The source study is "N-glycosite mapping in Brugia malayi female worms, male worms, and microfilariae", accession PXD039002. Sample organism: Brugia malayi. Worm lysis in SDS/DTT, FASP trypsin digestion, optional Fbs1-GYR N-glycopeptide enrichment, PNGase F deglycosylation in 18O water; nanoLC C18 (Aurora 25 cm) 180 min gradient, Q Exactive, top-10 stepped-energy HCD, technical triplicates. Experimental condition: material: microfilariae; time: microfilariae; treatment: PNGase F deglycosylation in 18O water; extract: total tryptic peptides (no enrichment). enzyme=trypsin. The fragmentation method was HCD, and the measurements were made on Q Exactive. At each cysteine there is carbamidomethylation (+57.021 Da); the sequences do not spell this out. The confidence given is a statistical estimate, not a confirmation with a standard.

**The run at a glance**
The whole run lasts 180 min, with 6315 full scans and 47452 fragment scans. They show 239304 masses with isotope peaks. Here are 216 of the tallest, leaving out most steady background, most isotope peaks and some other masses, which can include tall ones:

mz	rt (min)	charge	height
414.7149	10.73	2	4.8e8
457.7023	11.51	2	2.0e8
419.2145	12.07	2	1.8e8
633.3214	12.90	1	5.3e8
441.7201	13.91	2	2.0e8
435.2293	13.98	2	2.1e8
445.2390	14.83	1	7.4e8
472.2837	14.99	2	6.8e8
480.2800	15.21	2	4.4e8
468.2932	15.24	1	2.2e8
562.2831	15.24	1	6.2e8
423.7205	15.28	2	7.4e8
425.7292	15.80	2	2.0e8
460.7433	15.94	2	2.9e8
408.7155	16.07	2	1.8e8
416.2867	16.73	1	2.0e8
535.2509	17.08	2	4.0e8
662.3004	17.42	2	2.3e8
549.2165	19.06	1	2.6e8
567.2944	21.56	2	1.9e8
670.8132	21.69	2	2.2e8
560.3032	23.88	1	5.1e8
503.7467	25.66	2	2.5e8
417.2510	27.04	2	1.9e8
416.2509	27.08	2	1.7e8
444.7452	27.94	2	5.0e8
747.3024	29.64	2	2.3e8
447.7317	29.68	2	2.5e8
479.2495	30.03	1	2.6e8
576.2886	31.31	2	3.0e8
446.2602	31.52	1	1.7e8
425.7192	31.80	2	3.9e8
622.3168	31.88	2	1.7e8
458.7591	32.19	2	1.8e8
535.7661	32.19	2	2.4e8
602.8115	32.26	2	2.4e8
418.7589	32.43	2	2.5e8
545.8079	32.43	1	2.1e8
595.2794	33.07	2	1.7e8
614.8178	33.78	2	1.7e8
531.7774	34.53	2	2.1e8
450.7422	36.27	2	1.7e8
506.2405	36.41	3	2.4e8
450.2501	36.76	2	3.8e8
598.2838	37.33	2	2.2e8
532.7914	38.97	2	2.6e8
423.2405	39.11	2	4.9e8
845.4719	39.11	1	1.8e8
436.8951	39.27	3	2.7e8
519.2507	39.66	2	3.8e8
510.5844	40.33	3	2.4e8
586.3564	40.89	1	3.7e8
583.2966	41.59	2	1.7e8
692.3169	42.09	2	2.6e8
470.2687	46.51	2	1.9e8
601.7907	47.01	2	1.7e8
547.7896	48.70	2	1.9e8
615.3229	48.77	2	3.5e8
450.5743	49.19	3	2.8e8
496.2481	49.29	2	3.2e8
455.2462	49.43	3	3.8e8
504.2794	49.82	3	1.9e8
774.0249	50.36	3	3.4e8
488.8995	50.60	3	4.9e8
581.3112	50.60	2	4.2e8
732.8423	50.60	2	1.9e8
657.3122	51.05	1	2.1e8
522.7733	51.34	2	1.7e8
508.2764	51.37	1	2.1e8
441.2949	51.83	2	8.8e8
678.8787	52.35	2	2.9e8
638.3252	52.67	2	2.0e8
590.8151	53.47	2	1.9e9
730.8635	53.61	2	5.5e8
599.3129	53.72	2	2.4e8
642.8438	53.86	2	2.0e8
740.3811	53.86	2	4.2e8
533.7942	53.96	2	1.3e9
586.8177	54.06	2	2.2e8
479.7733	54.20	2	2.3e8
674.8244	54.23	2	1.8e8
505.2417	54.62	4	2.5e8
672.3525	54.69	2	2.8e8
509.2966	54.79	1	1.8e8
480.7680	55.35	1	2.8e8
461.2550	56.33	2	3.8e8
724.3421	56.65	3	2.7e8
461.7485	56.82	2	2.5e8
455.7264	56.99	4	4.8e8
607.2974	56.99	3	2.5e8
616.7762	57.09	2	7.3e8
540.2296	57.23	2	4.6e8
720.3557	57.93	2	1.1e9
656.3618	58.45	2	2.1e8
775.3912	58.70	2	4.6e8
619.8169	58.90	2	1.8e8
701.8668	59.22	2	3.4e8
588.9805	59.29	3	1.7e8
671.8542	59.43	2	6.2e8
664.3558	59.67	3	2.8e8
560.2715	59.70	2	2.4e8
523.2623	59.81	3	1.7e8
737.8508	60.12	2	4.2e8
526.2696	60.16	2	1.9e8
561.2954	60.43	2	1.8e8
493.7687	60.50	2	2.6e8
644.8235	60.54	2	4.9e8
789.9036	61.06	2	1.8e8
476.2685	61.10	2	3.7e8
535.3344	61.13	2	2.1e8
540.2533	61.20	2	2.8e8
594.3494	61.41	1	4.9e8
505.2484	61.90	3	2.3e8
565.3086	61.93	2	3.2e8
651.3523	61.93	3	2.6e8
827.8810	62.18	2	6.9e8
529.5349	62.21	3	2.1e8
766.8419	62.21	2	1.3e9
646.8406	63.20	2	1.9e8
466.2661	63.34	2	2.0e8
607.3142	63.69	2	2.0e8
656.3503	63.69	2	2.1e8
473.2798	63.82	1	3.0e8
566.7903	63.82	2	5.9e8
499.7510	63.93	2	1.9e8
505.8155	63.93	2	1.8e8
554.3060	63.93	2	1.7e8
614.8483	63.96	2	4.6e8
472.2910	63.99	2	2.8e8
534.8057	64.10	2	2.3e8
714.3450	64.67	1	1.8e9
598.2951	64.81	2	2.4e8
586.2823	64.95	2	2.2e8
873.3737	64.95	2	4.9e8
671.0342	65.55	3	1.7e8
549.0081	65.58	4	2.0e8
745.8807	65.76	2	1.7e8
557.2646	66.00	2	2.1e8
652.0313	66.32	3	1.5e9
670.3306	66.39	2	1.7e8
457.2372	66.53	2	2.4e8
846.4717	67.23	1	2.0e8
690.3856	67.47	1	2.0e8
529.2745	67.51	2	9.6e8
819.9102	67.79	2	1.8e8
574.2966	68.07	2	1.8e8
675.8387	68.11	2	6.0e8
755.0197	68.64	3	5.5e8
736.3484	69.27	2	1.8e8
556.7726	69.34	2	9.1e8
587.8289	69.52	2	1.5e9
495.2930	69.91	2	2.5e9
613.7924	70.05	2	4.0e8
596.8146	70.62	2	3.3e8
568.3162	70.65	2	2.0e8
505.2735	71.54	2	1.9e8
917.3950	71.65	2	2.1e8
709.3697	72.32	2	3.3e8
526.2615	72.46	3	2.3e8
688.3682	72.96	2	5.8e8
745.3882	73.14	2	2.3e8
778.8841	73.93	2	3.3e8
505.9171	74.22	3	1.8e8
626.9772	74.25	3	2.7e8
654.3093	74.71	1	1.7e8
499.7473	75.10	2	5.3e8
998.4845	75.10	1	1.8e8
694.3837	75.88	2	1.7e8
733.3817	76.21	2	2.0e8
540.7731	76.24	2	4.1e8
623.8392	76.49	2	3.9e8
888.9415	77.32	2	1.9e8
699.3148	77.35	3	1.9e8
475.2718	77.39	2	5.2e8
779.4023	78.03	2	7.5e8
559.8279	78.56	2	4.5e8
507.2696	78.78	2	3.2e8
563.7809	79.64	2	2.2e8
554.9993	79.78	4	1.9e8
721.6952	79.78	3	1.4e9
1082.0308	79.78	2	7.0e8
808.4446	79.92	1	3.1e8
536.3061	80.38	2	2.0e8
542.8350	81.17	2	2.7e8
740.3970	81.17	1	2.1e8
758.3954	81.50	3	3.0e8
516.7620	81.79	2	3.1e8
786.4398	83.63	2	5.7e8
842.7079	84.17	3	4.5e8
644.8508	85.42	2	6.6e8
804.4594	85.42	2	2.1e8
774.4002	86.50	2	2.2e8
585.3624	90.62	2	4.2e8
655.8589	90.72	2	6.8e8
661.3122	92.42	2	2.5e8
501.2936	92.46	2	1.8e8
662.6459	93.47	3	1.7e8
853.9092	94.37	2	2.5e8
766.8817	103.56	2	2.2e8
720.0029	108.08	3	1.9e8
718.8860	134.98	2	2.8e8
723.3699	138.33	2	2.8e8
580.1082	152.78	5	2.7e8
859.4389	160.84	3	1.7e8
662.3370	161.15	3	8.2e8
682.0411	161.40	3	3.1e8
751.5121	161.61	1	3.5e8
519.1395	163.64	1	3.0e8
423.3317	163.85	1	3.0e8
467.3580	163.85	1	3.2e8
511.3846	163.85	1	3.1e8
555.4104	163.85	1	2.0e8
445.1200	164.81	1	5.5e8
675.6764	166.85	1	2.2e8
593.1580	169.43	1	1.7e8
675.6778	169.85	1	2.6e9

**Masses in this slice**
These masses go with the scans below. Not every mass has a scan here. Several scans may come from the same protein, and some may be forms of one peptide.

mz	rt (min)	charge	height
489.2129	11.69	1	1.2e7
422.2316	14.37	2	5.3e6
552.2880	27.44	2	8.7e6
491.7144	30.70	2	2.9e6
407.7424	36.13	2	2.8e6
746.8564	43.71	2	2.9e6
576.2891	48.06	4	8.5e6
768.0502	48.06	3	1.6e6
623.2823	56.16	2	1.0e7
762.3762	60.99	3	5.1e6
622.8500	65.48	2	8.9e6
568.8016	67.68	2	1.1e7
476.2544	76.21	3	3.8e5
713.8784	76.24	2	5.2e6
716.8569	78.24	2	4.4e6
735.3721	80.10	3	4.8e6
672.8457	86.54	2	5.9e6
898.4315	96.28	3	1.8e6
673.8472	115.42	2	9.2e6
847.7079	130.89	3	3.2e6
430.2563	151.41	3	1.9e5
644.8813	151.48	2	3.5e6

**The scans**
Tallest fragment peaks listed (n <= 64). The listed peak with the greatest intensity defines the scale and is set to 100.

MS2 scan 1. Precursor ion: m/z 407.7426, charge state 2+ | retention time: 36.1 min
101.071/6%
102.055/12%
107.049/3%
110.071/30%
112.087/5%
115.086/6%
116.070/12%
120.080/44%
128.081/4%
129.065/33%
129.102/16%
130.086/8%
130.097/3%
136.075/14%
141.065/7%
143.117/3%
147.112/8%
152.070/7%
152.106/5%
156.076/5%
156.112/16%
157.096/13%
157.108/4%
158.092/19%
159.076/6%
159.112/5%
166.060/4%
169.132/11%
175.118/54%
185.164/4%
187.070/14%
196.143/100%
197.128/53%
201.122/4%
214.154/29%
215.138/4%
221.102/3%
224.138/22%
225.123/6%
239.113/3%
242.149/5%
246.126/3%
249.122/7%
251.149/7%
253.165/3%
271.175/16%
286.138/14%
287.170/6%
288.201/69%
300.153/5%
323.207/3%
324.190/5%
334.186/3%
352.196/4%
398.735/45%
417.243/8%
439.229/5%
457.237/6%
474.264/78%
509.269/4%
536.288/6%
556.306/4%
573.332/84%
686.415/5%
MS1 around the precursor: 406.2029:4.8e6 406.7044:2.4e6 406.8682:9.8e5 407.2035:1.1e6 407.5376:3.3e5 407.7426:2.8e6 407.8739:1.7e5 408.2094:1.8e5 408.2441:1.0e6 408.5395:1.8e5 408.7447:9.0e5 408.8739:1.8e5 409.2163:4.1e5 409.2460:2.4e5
What it could be: {"QIVGELR": "98%"}
Interpreted peaks: 573.332 = y(5); 474.264 = y(4); 288.201 = y(2); 175.118 = y(1); 398.735 = precursor-H2O(2+); 214.154 = a(2); 224.138 = b(2)-H2O; 158.092 = y(1)-NH3; 271.175 = y(2)-NH3; 129.102 = int(VG-CO); 286.138 = int(VGE); 187.070 = int(GE); 157.096 = int(VG); 102.055 = immonium E; 417.243 = y(3); 101.071 = a(1); 159.076 = int(GE-CO); 225.123 = b(2)-NH3; 457.237 = y(4)-NH3; 287.170 = y(5)(2+); 112.087 = immonium R-NH3; 686.415 = y(6); 300.153 = int(GEL); 242.149 = b(2); 324.190 = b(3)-NH3; 509.269 = b(5)-H2O; 157.108 = y(1)-H2O; 556.306 = y(5)-NH3; 323.207 = b(3)-H2O

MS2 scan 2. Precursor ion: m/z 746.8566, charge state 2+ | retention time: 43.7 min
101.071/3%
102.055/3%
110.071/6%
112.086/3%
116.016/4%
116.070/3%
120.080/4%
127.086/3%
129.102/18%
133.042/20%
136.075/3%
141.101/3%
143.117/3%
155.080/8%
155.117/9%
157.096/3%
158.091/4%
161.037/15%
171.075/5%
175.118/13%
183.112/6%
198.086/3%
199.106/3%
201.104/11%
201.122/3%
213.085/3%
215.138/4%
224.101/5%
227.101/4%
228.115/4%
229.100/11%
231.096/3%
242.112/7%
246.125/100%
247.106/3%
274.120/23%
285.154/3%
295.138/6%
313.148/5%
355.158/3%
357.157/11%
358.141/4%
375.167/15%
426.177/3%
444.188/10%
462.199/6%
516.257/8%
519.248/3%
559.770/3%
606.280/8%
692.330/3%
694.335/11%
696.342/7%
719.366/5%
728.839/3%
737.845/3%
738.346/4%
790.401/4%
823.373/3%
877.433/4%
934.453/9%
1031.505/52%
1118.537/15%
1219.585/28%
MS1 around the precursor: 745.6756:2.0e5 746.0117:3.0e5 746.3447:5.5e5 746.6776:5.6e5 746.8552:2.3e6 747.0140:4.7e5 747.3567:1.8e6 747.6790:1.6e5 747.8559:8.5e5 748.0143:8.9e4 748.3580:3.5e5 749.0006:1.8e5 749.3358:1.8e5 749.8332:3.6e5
What it could be: {"CITSPGSALSNTER": "99%"}
Interpreted peaks: 246.125 = a(2); 1031.505 = y(10); 1219.585 = y(12); 274.120 = b(2); 133.042 = a(1); 1118.537 = y(11); 375.167 = b(3); 175.118 = y(1); 357.157 = b(3)-H2O; 444.188 = b(4)-H2O; 934.453 = y(9); 516.257 = y(10)(2+); 606.280 = y(5); 155.080 = int(PG); 242.112 = int(SPG); 183.112 = int(LS-H2O); 462.199 = b(4); 719.366 = y(6); 313.148 = int(PGSA); 224.101 = int(SPG-H2O); 790.401 = y(7); 738.346 = precursor-NH3(2+); 215.138 = int(IT); 877.433 = y(8); 158.091 = y(1)-NH3; 519.248 = y(4); 102.055 = immonium E; 737.845 = precursor-H2O(2+); 231.096 = int(TE); 201.122 = int(LS); 213.085 = int(TE-H2O); 559.770 = y(11)(2+); 127.086 = int(PG-CO); 112.086 = immonium R-NH3

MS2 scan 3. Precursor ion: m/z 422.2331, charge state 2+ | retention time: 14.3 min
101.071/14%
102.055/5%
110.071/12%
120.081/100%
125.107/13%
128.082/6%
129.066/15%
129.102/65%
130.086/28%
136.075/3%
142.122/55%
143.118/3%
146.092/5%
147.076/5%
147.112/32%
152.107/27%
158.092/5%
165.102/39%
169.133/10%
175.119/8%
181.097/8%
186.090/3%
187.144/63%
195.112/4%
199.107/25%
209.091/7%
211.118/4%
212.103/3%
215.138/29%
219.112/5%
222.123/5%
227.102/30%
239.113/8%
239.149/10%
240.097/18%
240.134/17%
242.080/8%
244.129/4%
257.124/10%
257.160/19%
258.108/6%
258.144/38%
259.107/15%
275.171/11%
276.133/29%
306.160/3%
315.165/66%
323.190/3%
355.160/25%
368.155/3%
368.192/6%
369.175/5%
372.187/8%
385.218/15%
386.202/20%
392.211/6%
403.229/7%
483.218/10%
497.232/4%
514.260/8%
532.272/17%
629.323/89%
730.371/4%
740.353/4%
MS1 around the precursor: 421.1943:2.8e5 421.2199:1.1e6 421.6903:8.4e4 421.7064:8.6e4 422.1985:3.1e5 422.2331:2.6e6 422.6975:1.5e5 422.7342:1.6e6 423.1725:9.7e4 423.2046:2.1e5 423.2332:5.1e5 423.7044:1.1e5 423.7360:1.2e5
What it could be: {"LTPEQQK": "80%", "ITPEQQK": "20%"}
Interpreted peaks (first sequence): 629.323 = y(5); 315.165 = y(5)(2+); 129.102 = y(1)-H2O; 187.144 = a(2); 258.144 = y(2)-NH3; 147.112 = y(1); 215.138 = b(2); 130.086 = y(1)-NH3; 355.160 = int(PEQ); 386.202 = y(3)-NH3; 257.160 = y(2)-H2O; 532.272 = y(4); 385.218 = y(3)-H2O; 101.071 = immonium Q; 275.171 = y(2); 483.218 = int(PEQQ); 514.260 = y(4)-H2O; 403.229 = y(3); 102.055 = immonium E; 730.371 = y(6); 306.160 = y(5)-H2O(2+)

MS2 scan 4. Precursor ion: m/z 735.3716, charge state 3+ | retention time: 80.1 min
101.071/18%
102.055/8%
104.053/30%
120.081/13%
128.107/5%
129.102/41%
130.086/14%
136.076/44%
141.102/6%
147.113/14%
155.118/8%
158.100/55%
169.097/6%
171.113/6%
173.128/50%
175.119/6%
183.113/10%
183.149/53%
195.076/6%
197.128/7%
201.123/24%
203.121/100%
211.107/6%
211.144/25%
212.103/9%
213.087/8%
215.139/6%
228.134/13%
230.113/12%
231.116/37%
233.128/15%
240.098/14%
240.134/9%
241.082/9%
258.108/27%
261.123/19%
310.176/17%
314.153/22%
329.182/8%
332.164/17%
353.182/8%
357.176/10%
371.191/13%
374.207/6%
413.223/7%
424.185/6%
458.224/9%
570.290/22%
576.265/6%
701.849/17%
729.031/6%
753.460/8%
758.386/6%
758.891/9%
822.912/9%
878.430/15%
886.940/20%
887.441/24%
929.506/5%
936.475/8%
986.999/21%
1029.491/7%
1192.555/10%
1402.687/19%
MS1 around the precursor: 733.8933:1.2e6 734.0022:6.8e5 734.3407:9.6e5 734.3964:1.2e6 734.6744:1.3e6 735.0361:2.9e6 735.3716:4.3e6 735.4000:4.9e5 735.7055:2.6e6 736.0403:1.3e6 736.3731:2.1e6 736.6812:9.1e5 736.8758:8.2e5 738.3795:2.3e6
What it could be: unidentified

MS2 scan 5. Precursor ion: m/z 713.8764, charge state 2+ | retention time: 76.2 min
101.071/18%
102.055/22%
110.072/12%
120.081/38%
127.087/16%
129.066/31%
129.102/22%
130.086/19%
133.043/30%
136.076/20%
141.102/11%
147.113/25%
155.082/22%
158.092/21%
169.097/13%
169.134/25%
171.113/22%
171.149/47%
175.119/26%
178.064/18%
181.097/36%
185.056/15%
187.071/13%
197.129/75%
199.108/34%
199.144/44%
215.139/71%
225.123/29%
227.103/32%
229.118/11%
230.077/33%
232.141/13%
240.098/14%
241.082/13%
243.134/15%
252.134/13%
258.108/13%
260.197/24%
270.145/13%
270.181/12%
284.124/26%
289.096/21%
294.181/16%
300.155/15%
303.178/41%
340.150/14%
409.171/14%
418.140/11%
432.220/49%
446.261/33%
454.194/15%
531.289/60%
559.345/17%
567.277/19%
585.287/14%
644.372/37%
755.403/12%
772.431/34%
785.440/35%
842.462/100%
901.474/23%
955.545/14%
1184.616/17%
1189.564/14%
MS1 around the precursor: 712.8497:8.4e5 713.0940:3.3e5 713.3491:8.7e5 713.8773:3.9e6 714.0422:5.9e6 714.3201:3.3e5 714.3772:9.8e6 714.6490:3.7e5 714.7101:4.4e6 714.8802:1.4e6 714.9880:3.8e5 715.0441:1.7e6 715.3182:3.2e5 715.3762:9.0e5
What it could be: {"EIDNLGPEIGELK": "99%"}
Interpreted peaks: 842.462 = y(8); 215.139 = a(2); 785.440 = y(7); 446.261 = y(4); 225.123 = b(2)-H2O; 284.124 = int(GPE); 147.113 = y(1); 260.197 = y(2); 129.102 = y(1)-H2O; 102.055 = a(1); 567.277 = b(5)-H2O; 130.086 = y(1)-NH3; 559.345 = y(5); 1184.616 = y(11); 300.155 = int(EIG); 243.134 = b(2); 454.194 = b(4)-H2O; 585.287 = b(5); 340.150 = b(3)-H2O; 955.545 = y(9)
Probably mixed in: VVAPTISSPVCQEQLVEAGR (3+), giving 175.119 = y(1); 199.144 = b(2); 232.141 = y(2); 270.181 = b(3); 303.178 = y(3); 432.220 = y(4); 531.289 = y(5); 644.372 = y(6); 772.431 = y(7); 901.474 = y(8); 1189.564 = y(10)

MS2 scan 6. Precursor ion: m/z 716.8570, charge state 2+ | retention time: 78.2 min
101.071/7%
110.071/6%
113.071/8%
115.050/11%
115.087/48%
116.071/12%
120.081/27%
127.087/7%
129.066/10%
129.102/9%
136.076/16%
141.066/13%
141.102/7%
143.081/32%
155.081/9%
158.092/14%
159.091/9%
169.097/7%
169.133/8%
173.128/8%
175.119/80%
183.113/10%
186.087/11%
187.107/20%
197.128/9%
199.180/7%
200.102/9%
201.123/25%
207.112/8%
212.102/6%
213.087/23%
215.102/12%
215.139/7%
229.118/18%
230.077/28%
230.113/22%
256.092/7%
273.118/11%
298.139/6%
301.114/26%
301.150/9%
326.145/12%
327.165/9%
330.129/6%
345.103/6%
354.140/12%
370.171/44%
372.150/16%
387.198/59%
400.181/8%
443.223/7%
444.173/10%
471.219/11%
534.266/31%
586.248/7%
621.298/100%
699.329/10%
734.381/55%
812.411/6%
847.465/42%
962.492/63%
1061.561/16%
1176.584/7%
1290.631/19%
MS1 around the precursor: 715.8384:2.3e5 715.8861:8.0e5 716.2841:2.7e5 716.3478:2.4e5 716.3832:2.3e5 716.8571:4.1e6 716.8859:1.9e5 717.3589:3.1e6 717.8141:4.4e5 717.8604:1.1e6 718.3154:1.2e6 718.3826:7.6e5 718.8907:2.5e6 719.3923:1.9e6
What it could be: {"AAGGDVDLISFPDR": "99%"}
Interpreted peaks: 621.298 = y(5); 175.119 = y(1); 962.492 = y(8); 387.198 = y(3); 734.381 = y(6); 115.087 = a(2); 370.171 = y(3)-NH3; 847.465 = y(7); 143.081 = b(2); 534.266 = y(4); 230.077 = int(GGD); 120.081 = immonium F; 301.114 = int(AGGD); 201.123 = int(IS); 213.087 = int(PD); 187.107 = int(DV-CO); 1290.631 = y(12); 229.118 = int(DL); 1061.561 = y(9); 372.150 = b(5); 158.092 = y(1)-NH3; 354.140 = b(5)-H2O; 215.102 = int(DV); 471.219 = b(6); 186.087 = int(AGG); 273.118 = y(2)-NH3; 115.050 = int(GG); 699.329 = b(8); 129.066 = int(AG); 183.113 = int(IS-H2O); 200.102 = b(3); 173.128 = int(IS-CO); 101.071 = int(AG-CO); 586.248 = b(7); 443.223 = a(6); 1176.584 = y(10); 812.411 = b(9); 330.129 = int(DVD)

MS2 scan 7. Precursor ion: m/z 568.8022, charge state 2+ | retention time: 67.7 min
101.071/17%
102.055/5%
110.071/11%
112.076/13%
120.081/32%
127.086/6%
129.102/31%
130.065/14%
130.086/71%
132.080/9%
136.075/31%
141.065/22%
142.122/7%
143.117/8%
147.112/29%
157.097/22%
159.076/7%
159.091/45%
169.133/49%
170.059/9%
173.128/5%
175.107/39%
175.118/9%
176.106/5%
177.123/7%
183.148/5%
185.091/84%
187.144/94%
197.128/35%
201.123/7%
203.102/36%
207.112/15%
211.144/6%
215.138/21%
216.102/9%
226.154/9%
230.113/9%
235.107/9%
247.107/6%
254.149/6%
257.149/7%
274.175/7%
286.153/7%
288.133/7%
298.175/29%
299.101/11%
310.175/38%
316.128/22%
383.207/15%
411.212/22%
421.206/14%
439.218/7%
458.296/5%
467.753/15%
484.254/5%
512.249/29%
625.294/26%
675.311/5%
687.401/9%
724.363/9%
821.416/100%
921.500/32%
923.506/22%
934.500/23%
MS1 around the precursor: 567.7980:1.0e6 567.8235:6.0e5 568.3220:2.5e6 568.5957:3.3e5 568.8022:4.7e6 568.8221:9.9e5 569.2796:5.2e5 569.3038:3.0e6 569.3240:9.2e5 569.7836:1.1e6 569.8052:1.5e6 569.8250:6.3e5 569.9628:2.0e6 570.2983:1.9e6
What it could be: {"TTLPVWEYK": "99%"}
Interpreted peaks: 821.416 = y(6); 187.144 = int(TL-CO); 185.091 = b(2)-H2O; 130.086 = y(1)-NH3; 169.133 = int(PV-CO); 159.091 = immonium W; 175.107 = a(2); 310.175 = y(2); 203.102 = b(2); 197.128 = int(PV); 129.102 = y(1)-H2O; 136.075 = immonium Y; 298.175 = b(3)-H2O; 147.112 = y(1); 512.249 = int(PVWE); 625.294 = y(4); 934.500 = y(7); 411.212 = y(6)(2+); 316.128 = int(WE); 215.138 = int(TL); 467.753 = y(7)(2+); 383.207 = int(PVW); 421.206 = y(3)-H2O; 724.363 = y(5); 286.153 = int(VW); 439.218 = y(3); 288.133 = int(WE-CO); 211.144 = int(LP); 675.311 = int(PVWEY); 102.055 = immonium E; 183.148 = int(LP-CO)

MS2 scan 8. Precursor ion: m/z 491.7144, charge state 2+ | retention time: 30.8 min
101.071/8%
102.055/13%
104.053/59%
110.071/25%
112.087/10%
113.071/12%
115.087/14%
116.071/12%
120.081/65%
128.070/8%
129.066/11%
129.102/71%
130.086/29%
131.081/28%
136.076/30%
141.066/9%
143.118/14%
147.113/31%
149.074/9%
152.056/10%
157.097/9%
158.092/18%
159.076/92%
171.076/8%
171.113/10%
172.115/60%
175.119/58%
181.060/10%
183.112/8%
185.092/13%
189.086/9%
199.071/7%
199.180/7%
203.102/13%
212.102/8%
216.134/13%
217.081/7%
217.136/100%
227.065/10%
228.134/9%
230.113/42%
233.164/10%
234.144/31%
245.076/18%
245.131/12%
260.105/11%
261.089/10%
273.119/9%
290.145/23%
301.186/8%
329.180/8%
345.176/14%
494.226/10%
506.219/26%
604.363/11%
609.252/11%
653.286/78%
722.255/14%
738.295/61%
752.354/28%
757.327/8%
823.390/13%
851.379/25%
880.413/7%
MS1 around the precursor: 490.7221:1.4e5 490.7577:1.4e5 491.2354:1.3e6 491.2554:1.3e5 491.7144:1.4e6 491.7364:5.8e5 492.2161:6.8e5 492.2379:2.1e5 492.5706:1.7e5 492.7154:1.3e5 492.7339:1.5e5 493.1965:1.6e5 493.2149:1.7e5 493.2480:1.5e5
What it could be: {"MIEDMESK": "99%"}
Interpreted peaks: 217.136 = a(2); 129.102 = y(1)-H2O; 738.295 = y(6); 104.053 = immonium M; 147.113 = y(1); 234.144 = y(2); 130.086 = y(1)-NH3; 851.379 = y(7); 345.176 = y(3)-H2O; 216.134 = y(2)-H2O; 102.055 = immonium E; 245.131 = b(2); 609.252 = y(5); 494.226 = y(4)

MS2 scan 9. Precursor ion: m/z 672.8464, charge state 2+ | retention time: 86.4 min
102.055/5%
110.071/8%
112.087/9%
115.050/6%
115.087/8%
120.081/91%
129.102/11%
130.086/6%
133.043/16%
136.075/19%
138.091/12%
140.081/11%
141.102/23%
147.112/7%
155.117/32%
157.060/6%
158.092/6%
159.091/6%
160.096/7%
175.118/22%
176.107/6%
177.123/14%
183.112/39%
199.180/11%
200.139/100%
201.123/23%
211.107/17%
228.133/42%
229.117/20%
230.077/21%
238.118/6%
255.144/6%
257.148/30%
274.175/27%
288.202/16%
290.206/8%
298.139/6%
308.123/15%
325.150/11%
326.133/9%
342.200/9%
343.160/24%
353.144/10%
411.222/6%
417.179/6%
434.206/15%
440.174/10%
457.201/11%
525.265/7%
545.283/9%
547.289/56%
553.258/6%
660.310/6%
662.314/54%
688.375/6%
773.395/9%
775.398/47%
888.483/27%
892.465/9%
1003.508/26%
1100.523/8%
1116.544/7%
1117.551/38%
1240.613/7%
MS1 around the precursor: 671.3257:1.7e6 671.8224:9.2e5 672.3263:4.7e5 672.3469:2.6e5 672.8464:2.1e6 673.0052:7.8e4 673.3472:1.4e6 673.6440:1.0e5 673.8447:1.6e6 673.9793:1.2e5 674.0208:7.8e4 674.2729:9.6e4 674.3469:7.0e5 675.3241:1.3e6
What it could be: {"NLNDLIDLCPR selected as M+2": "95%"}
Interpreted peaks: 200.139 = a(2); 228.133 = b(2); 343.160 = int(LND); 175.118 = y(1); 211.107 = b(2)-NH3; 133.043 = immonium C(cam); 325.150 = b(3)-NH3; 457.201 = b(4); 440.174 = b(4)-NH3; 545.283 = y(4); 773.395 = y(6); 112.087 = immonium R-NH3; 342.200 = int(DLI); 660.310 = y(5); 255.144 = y(2)-NH3; 158.092 = y(1)-NH3; 553.258 = b(5)-NH3

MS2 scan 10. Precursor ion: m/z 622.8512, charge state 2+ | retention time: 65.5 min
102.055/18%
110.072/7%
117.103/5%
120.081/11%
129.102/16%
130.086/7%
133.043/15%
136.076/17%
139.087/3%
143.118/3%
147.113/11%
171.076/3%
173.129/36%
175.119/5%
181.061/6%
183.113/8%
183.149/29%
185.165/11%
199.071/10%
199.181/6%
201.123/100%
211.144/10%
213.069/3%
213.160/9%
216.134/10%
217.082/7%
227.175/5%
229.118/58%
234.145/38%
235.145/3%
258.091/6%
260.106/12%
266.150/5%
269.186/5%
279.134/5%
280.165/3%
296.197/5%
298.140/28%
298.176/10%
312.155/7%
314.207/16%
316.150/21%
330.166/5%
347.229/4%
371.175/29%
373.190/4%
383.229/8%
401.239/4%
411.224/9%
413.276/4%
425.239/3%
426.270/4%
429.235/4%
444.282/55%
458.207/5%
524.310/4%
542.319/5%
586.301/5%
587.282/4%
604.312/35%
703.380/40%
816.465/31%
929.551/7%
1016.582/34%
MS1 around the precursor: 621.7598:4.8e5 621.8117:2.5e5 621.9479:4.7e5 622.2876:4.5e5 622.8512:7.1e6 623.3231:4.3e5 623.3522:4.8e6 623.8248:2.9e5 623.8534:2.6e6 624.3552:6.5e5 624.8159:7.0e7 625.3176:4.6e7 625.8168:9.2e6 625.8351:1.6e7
What it could be: {"VESLLVCPISK": "99%"}
Interpreted peaks: 201.123 = a(2); 229.118 = b(2); 444.282 = y(4); 703.380 = y(6); 234.145 = y(2); 604.312 = y(5); 1016.582 = y(9); 816.465 = y(7); 371.175 = int(CPI); 183.149 = int(PI-CO); 298.140 = b(3)-H2O; 316.150 = b(3); 102.055 = immonium E; 129.102 = y(1)-H2O; 314.207 = int(SLL); 133.043 = immonium C(cam); 260.106 = int(VC); 185.165 = int(LV-CO); 147.113 = y(1); 199.071 = int(ES-H2O); 211.144 = int(PI); 298.176 = int(PIS); 216.134 = y(2)-H2O; 213.160 = int(LV); 411.224 = b(4)-H2O; 929.551 = y(8); 217.082 = int(ES); 312.155 = int(ESL-H2O); 130.086 = y(1)-NH3; 199.181 = int(LL-CO); 258.091 = int(CP); 586.301 = y(5)-H2O; 227.175 = int(LL); 458.207 = int(CPIS); 542.319 = b(5); 330.166 = int(ESL); 296.197 = int(SLL-H2O); 373.190 = int(LVC); 347.229 = y(3); 401.239 = a(4); 413.276 = int(SLLV); 426.270 = y(4)-H2O; 587.282 = y(5)-NH3; 429.235 = b(4); 524.310 = b(5)-H2O; 280.165 = int(PIS-H2O)

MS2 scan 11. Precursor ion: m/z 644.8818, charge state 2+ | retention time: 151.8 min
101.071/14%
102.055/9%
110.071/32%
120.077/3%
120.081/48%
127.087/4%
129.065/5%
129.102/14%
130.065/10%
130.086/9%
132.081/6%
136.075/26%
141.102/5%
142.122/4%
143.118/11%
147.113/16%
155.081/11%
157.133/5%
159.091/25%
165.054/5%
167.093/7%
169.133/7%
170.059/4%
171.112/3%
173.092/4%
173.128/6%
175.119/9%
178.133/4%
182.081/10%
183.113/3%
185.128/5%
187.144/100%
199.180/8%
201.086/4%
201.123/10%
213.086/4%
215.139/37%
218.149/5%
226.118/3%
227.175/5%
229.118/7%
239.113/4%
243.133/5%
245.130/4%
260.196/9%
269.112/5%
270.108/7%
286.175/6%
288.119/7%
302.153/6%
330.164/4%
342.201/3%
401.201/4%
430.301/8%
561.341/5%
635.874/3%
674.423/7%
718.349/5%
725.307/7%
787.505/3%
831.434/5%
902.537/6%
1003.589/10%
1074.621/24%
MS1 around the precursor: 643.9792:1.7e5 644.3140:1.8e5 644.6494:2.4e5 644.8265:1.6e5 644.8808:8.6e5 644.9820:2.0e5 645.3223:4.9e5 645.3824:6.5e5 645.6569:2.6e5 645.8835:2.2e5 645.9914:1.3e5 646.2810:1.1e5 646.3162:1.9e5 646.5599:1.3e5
What it could be: {"TLATDILMGLIK": "99%"}
Interpreted peaks: 187.144 = a(2); 215.139 = b(2); 1074.621 = y(10); 147.113 = y(1); 129.102 = y(1)-H2O; 1003.589 = y(9); 130.086 = y(1)-NH3; 260.196 = y(2); 430.301 = y(4); 674.423 = y(6); 288.119 = int(ATD); 270.108 = int(ATD-H2O); 902.537 = y(8); 286.175 = b(3); 302.153 = int(LMG); 561.341 = y(5); 401.201 = int(LATD); 330.164 = int(TDI); 787.505 = y(7); 342.201 = int(DIL); 635.874 = precursor-H2O(2+)

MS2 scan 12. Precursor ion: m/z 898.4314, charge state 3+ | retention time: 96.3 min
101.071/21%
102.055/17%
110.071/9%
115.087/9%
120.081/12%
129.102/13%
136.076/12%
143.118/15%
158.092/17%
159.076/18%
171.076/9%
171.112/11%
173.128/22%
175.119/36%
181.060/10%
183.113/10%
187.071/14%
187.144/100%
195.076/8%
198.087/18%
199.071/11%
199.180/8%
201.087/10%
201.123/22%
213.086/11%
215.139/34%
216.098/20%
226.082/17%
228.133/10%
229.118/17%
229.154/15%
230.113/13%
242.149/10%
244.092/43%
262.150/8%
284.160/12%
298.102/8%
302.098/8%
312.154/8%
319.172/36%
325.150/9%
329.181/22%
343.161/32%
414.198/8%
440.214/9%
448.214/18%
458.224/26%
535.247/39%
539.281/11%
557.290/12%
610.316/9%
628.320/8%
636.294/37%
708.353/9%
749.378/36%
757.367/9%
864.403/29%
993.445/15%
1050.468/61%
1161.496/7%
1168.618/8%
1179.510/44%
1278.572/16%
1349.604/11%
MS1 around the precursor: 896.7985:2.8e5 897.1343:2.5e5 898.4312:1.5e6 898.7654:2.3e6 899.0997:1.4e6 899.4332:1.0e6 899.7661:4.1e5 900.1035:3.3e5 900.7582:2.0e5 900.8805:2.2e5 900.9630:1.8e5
What it could be: {"TINEVAETSLQSAAVEGEDLTSEGSR": "99%"}
Interpreted peaks: 187.144 = a(2); 1050.468 = y(10); 1179.510 = y(11); 244.092 = int(NE); 535.247 = y(5); 636.294 = y(6); 319.172 = y(3); 749.378 = y(7); 175.119 = y(1); 215.139 = b(2); 343.161 = int(NEV); 864.403 = y(8); 458.224 = b(4); 173.128 = int(SL-CO); 201.123 = int(SL); 329.181 = b(3); 101.071 = immonium Q; 216.098 = y(4)-NH3(2+); 159.076 = int(SA); 448.214 = y(4); 226.082 = int(NE-H2O); 229.118 = int(EV); 102.055 = immonium E; 158.092 = y(1)-NH3; 1278.572 = y(12); 993.445 = y(9); 143.118 = int(VA-CO); 187.071 = int(EG); 230.113 = int(SAA); 557.290 = b(5); 171.112 = int(VA); 539.281 = b(5)-H2O; 1349.604 = y(13); 242.149 = int(LQ); 183.113 = int(SL-H2O); 201.087 = int(AE); 228.133 = int(IN); 610.316 = b(6)-H2O; 325.150 = int(NEV-H2O); 440.214 = b(4)-H2O; 757.367 = b(7); 262.150 = y(2); 414.198 = int(NEVA); 302.098 = int(GED); 312.154 = b(3)-NH3; 1161.496 = y(11)-H2O

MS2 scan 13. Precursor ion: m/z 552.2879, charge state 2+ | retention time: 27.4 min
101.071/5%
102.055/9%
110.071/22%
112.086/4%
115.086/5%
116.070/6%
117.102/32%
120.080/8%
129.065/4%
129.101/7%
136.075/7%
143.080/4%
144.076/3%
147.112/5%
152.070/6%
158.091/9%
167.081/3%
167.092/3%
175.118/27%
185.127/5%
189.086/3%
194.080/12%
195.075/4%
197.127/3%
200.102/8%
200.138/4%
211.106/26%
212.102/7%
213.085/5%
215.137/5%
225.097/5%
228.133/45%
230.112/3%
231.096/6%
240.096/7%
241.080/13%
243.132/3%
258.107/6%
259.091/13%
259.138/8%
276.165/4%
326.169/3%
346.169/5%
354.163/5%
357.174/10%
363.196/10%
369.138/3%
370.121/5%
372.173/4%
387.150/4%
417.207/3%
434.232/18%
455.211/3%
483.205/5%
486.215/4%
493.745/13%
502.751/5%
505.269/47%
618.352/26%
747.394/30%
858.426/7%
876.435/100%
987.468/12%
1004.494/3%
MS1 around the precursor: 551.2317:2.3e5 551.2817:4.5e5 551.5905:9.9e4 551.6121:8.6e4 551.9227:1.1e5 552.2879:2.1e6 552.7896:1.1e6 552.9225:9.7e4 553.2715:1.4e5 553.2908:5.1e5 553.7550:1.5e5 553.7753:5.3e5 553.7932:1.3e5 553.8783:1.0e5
What it could be: {"VQEEIAASTR": "99%"}
Interpreted peaks: 876.435 = y(8); 505.269 = y(5); 228.133 = b(2); 747.394 = y(7); 175.118 = y(1); 618.352 = y(6); 211.106 = b(2)-NH3; 434.232 = y(4); 259.091 = int(EE); 241.080 = int(EE-H2O); 493.745 = y(9)-H2O(2+); 987.468 = y(9)-NH3; 357.174 = b(3); 363.196 = y(3); 158.091 = y(1)-NH3; 102.055 = immonium E; 259.138 = y(2)-NH3; 212.102 = int(AAS-H2O); 240.096 = int(QE-H2O); 858.426 = y(8)-H2O; 258.107 = int(QE); 231.096 = int(EE-CO); 354.163 = int(EEI-H2O); 115.086 = int(AA-CO); 346.169 = y(3)-NH3; 215.137 = int(EI-CO); 185.127 = int(IA); 101.071 = immonium Q; 502.751 = y(9)(2+); 372.173 = int(EEI); 143.080 = int(AA); 486.215 = b(4); 387.150 = int(QEE); 200.138 = a(2); 276.165 = y(2); 112.086 = immonium R-NH3; 243.132 = int(EI); 369.138 = int(QEE-H2O); 230.112 = int(AAS); 417.207 = y(4)-NH3; 1004.494 = y(9); 189.086 = int(ST)

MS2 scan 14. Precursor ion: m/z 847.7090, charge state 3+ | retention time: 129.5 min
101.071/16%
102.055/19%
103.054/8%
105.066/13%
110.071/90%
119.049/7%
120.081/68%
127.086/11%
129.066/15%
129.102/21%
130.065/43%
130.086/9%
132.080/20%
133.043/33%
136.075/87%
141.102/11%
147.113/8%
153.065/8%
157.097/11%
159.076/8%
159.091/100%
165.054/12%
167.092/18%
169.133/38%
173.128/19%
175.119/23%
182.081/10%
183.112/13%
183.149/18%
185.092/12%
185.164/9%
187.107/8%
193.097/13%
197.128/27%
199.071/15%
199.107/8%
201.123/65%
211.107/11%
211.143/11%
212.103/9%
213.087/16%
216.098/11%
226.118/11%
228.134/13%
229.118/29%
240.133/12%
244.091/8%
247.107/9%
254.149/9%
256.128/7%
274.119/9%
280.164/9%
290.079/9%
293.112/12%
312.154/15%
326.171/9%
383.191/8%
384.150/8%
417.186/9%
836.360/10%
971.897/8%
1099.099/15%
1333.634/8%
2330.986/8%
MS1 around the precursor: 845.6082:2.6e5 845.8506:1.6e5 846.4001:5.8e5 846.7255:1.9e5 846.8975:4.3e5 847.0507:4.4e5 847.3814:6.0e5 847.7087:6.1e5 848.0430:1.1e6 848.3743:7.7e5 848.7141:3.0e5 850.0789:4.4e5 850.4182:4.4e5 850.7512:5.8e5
What it could be: unidentified

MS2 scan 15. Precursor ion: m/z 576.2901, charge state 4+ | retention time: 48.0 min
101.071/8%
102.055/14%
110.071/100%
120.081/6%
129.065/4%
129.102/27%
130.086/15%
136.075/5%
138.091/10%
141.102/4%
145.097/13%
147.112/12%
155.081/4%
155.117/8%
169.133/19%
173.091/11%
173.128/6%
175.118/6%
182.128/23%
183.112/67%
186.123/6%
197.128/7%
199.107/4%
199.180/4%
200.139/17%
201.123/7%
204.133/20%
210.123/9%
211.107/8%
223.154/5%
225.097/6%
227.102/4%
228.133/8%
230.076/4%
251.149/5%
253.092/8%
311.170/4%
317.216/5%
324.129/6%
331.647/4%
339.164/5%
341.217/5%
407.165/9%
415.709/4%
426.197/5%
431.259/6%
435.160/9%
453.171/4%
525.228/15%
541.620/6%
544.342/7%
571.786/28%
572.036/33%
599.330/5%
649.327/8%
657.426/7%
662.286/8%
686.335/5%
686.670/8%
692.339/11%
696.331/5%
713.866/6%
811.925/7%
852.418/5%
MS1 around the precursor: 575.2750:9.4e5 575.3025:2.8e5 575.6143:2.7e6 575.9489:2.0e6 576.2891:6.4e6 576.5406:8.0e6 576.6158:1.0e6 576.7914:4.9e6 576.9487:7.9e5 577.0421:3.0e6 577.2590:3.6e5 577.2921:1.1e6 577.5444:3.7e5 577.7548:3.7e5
What it could be: {"QVEADHPVNDSTNTHLINIGK": "99%"}
Interpreted peaks: 110.071 = immonium H; 572.036 = precursor-NH3(4+); 571.786 = precursor-H2O(4+); 129.102 = y(1)-H2O; 204.133 = y(2); 169.133 = int(PV-CO); 200.139 = a(2); 130.086 = y(1)-NH3; 525.228 = b(5)-H2O; 102.055 = immonium E; 147.112 = y(1); 692.339 = y(19)(3+); 210.123 = b(2)-H2O; 228.133 = b(2); 211.107 = b(2)-NH3; 101.071 = a(1); 662.286 = b(6)-H2O; 649.327 = y(18)(3+); 253.092 = int(DH); 811.925 = y(15)(2+); 544.342 = y(5); 197.128 = int(PV); 657.426 = y(6); 431.259 = y(4); 225.097 = int(DH-CO); 186.123 = y(2)-H2O; 541.620 = y(15)(3+); 713.866 = y(13)(2+); 324.129 = int(ADH); 317.216 = y(3); 426.197 = int(PVND); 341.217 = int(LIN); 251.149 = int(HL); 339.164 = b(3)-H2O; 223.154 = int(HL-CO); 599.330 = y(11)(2+); 453.171 = int(EADH); 230.076 = int(ND); 311.170 = int(PVN); 331.647 = b(6)-H2O(2+)

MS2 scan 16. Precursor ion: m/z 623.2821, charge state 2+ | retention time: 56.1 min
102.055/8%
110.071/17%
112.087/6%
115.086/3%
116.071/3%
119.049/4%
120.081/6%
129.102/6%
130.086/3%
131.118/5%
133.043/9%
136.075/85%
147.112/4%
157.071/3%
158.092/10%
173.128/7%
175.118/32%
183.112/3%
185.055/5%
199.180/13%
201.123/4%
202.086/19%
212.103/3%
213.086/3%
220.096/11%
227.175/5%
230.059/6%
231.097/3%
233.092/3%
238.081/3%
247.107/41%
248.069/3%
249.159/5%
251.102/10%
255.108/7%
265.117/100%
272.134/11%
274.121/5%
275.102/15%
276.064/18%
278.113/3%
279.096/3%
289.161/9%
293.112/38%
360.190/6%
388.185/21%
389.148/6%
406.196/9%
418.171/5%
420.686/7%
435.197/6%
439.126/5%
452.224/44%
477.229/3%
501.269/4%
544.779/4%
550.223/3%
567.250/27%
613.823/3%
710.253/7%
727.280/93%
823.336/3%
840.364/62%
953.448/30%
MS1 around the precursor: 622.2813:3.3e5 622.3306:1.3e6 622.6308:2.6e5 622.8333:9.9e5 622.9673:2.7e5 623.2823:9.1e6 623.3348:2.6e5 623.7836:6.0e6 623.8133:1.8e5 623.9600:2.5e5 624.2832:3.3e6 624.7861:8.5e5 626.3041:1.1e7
What it could be: {"EYLLCDYNR": "99%"}
Interpreted peaks: 265.117 = a(2); 727.280 = y(5); 136.075 = immonium Y; 840.364 = y(6); 452.224 = y(3); 293.112 = b(2); 175.118 = y(1); 953.448 = y(7); 567.250 = y(4); 388.185 = b(3)-H2O; 276.064 = int(CD); 275.102 = b(2)-H2O; 199.180 = int(LL-CO); 272.134 = y(2)-NH3; 251.102 = int(DY-CO); 158.092 = y(1)-NH3; 406.196 = b(3); 289.161 = y(2); 133.043 = immonium C(cam); 102.055 = a(1); 420.686 = y(6)(2+); 710.253 = y(5)-NH3; 435.197 = y(3)-NH3; 112.087 = immonium R-NH3; 389.148 = int(LCD); 227.175 = int(LL); 439.126 = int(CDY); 274.121 = int(LC); 501.269 = b(4)-H2O; 823.336 = y(6)-NH3; 279.096 = int(DY); 248.069 = int(CD-CO); 477.229 = y(7)(2+); 278.113 = int(YN); 550.223 = y(4)-NH3

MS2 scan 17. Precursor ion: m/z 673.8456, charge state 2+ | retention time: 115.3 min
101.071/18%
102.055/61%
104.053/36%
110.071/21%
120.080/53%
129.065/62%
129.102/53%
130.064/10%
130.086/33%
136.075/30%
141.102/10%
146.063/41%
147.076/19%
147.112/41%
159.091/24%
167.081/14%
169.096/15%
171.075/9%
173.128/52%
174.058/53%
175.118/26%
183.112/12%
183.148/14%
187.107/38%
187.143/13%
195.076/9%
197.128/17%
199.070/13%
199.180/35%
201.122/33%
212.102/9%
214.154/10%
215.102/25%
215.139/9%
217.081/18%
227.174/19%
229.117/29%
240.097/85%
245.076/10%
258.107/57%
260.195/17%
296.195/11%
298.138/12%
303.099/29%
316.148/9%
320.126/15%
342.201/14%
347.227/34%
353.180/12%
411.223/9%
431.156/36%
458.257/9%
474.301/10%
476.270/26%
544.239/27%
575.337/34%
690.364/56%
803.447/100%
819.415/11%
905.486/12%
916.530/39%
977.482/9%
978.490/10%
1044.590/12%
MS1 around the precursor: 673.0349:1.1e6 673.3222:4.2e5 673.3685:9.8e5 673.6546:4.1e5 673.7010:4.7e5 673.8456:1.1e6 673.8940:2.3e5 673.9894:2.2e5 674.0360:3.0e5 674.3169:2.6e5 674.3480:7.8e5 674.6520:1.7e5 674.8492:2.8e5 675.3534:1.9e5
What it could be: {"[+42.0106]-MEQILDVESLK": "99%"}
Interpreted peaks: 803.447 = y(7); 102.055 = immonium E; 690.364 = y(6); 174.058 = b(1); 129.102 = y(1)-H2O; 147.112 = y(1); 146.063 = a(1); 916.530 = y(8); 104.053 = immonium M; 431.156 = b(3); 347.227 = y(3); 575.337 = y(5); 130.086 = y(1)-NH3; 303.099 = b(2); 544.239 = b(4); 476.270 = y(4); 101.071 = immonium Q; 260.195 = y(2); 342.201 = int(ILD); 298.138 = int(VES-H2O); 1044.590 = y(9); 458.257 = y(4)-H2O; 316.148 = int(VES)

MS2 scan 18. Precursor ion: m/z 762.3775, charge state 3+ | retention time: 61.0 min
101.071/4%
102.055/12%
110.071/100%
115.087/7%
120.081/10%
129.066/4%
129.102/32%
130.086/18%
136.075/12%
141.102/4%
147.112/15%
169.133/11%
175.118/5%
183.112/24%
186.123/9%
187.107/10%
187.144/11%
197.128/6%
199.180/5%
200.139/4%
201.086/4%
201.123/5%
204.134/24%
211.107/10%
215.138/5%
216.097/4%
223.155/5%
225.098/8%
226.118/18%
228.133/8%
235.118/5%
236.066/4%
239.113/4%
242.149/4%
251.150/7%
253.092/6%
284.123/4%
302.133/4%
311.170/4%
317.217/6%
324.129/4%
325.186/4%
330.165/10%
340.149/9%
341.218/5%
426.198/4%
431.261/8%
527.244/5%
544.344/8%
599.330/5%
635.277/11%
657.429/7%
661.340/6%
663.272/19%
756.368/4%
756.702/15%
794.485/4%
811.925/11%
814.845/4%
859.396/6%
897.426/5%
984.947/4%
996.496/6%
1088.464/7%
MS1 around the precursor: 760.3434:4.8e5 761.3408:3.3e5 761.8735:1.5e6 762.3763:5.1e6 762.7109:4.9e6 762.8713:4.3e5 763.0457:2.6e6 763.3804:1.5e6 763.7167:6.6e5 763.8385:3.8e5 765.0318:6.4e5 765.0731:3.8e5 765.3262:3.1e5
Compared with scan 15, this peptide measures about 17.02 Da lighter. Recurring here: scan 15's y(1), y(2), y(3), y(4), y(5), y(6), y(11)(2+) and y(15)(2+). Shifted by that mass: that scan's b(2) to 211.107.
What it could be: {"[-17.0265]-QVEADHPVNDSTNTHLINIGK": "99%"}
Interpreted peaks: 110.071 = immonium H; 129.102 = y(1)-H2O; 204.134 = y(2); 183.112 = a(2); 663.272 = b(6); 130.086 = y(1)-NH3; 147.112 = y(1); 756.702 = precursor-NH3(3+); 102.055 = immonium E; 811.925 = y(15)(2+); 169.133 = int(PV-CO); 635.277 = a(6); 187.107 = y(2)-NH3; 211.107 = b(2); 340.149 = b(3); 186.123 = y(2)-H2O; 544.344 = y(5); 225.098 = int(DH-CO); 228.133 = int(IN); 431.261 = y(4); 657.429 = y(6); 251.150 = int(HL); 1088.464 = b(10); 253.092 = int(DH); 317.217 = y(3); 859.396 = b(8); 197.128 = int(PV); 235.118 = int(HP); 341.218 = int(LIN); 223.155 = int(HL-CO); 599.330 = y(11)(2+); 794.485 = y(7); 324.129 = int(ADH); 426.198 = int(PVND); 200.139 = int(IN-CO); 311.170 = int(PVN); 814.845 = b(15)(2+); 984.947 = b(18)(2+); 101.071 = immonium Q; 756.368 = precursor-H2O(3+); 216.097 = int(TN); 201.086 = int(EA); 239.113 = int(TH)

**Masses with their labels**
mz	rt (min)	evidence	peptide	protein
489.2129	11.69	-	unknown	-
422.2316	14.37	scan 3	LTPEQQK (I or L uncertain)	bma-tin-13
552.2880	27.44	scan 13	VQEEIAASTR	bma-tin-13
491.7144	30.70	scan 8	MIEDMESK	bma-cap-2
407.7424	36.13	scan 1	QIVGELR	bma-cap-2
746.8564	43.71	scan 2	CITSPGSALSNTER	bma-tin-13
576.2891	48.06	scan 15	QVEADHPVNDSTNTHLINIGK	bma-cap-2
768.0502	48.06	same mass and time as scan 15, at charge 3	QVEADHPVNDSTNTHLINIGK	bma-cap-2
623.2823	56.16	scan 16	EYLLCDYNR	bma-cap-2
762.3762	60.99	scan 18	[-17.0265]-QVEADHPVNDSTNTHLINIGK	bma-cap-2
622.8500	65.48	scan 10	VESLLVCPISK	RNA helicase (A0A8L7YLZ2)
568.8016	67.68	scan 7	TTLPVWEYK	RNA helicase (A0A8L7YLZ2)
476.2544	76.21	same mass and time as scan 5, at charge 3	EIDNLGPEIGELK	RNA helicase (A0A8L7YLZ2)
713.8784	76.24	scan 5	EIDNLGPEIGELK	RNA helicase (A0A8L7YLZ2)
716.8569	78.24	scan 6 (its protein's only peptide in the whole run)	AAGGDVDLISFPDR	Thymidylate kinase (A0A1P6BP23) (rests on one peptide)
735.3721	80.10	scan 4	unknown	-
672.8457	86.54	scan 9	NLNDLIDLCPR selected as M+2	bma-cap-2
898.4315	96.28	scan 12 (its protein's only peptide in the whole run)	TINEVAETSLQSAAVEGEDLTSEGSR	Bm1007 (A0A4E9FGB6) (rests on one peptide)
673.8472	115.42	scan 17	[+42.0106]-MEQILDVESLK	bma-tin-13
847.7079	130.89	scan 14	unknown	-
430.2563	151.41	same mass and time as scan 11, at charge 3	TLATDILMGLIK	RNA helicase (A0A8L7YLZ2)
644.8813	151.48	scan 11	TLATDILMGLIK	RNA helicase (A0A8L7YLZ2)

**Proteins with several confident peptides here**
- Scans 1, 8, 9, 15, 16 and 18: 5 peptides of F-actin-capping protein subunit beta (bma-cap-2, A0A0H5S6L4). These scans cover residues 24-34, 58-66, 196-224 and 239-245 of its 269 residues.
- Scans 2, 3, 13 and 17: 4 peptides of Mitochondrial import inner membrane translocase subunit (bma-tin-13, A0A1U7F4F0). These scans cover residues 1-11, 13-19, 49-62 and 87-96 of its 98 residues.
- Scans 5, 7, 10 and 11: 4 peptides of RNA helicase (Bm1_46075, A0A8L7YLZ2). These scans cover residues 84-92, 217-228, 323-335 and 404-414 of its 747 residues.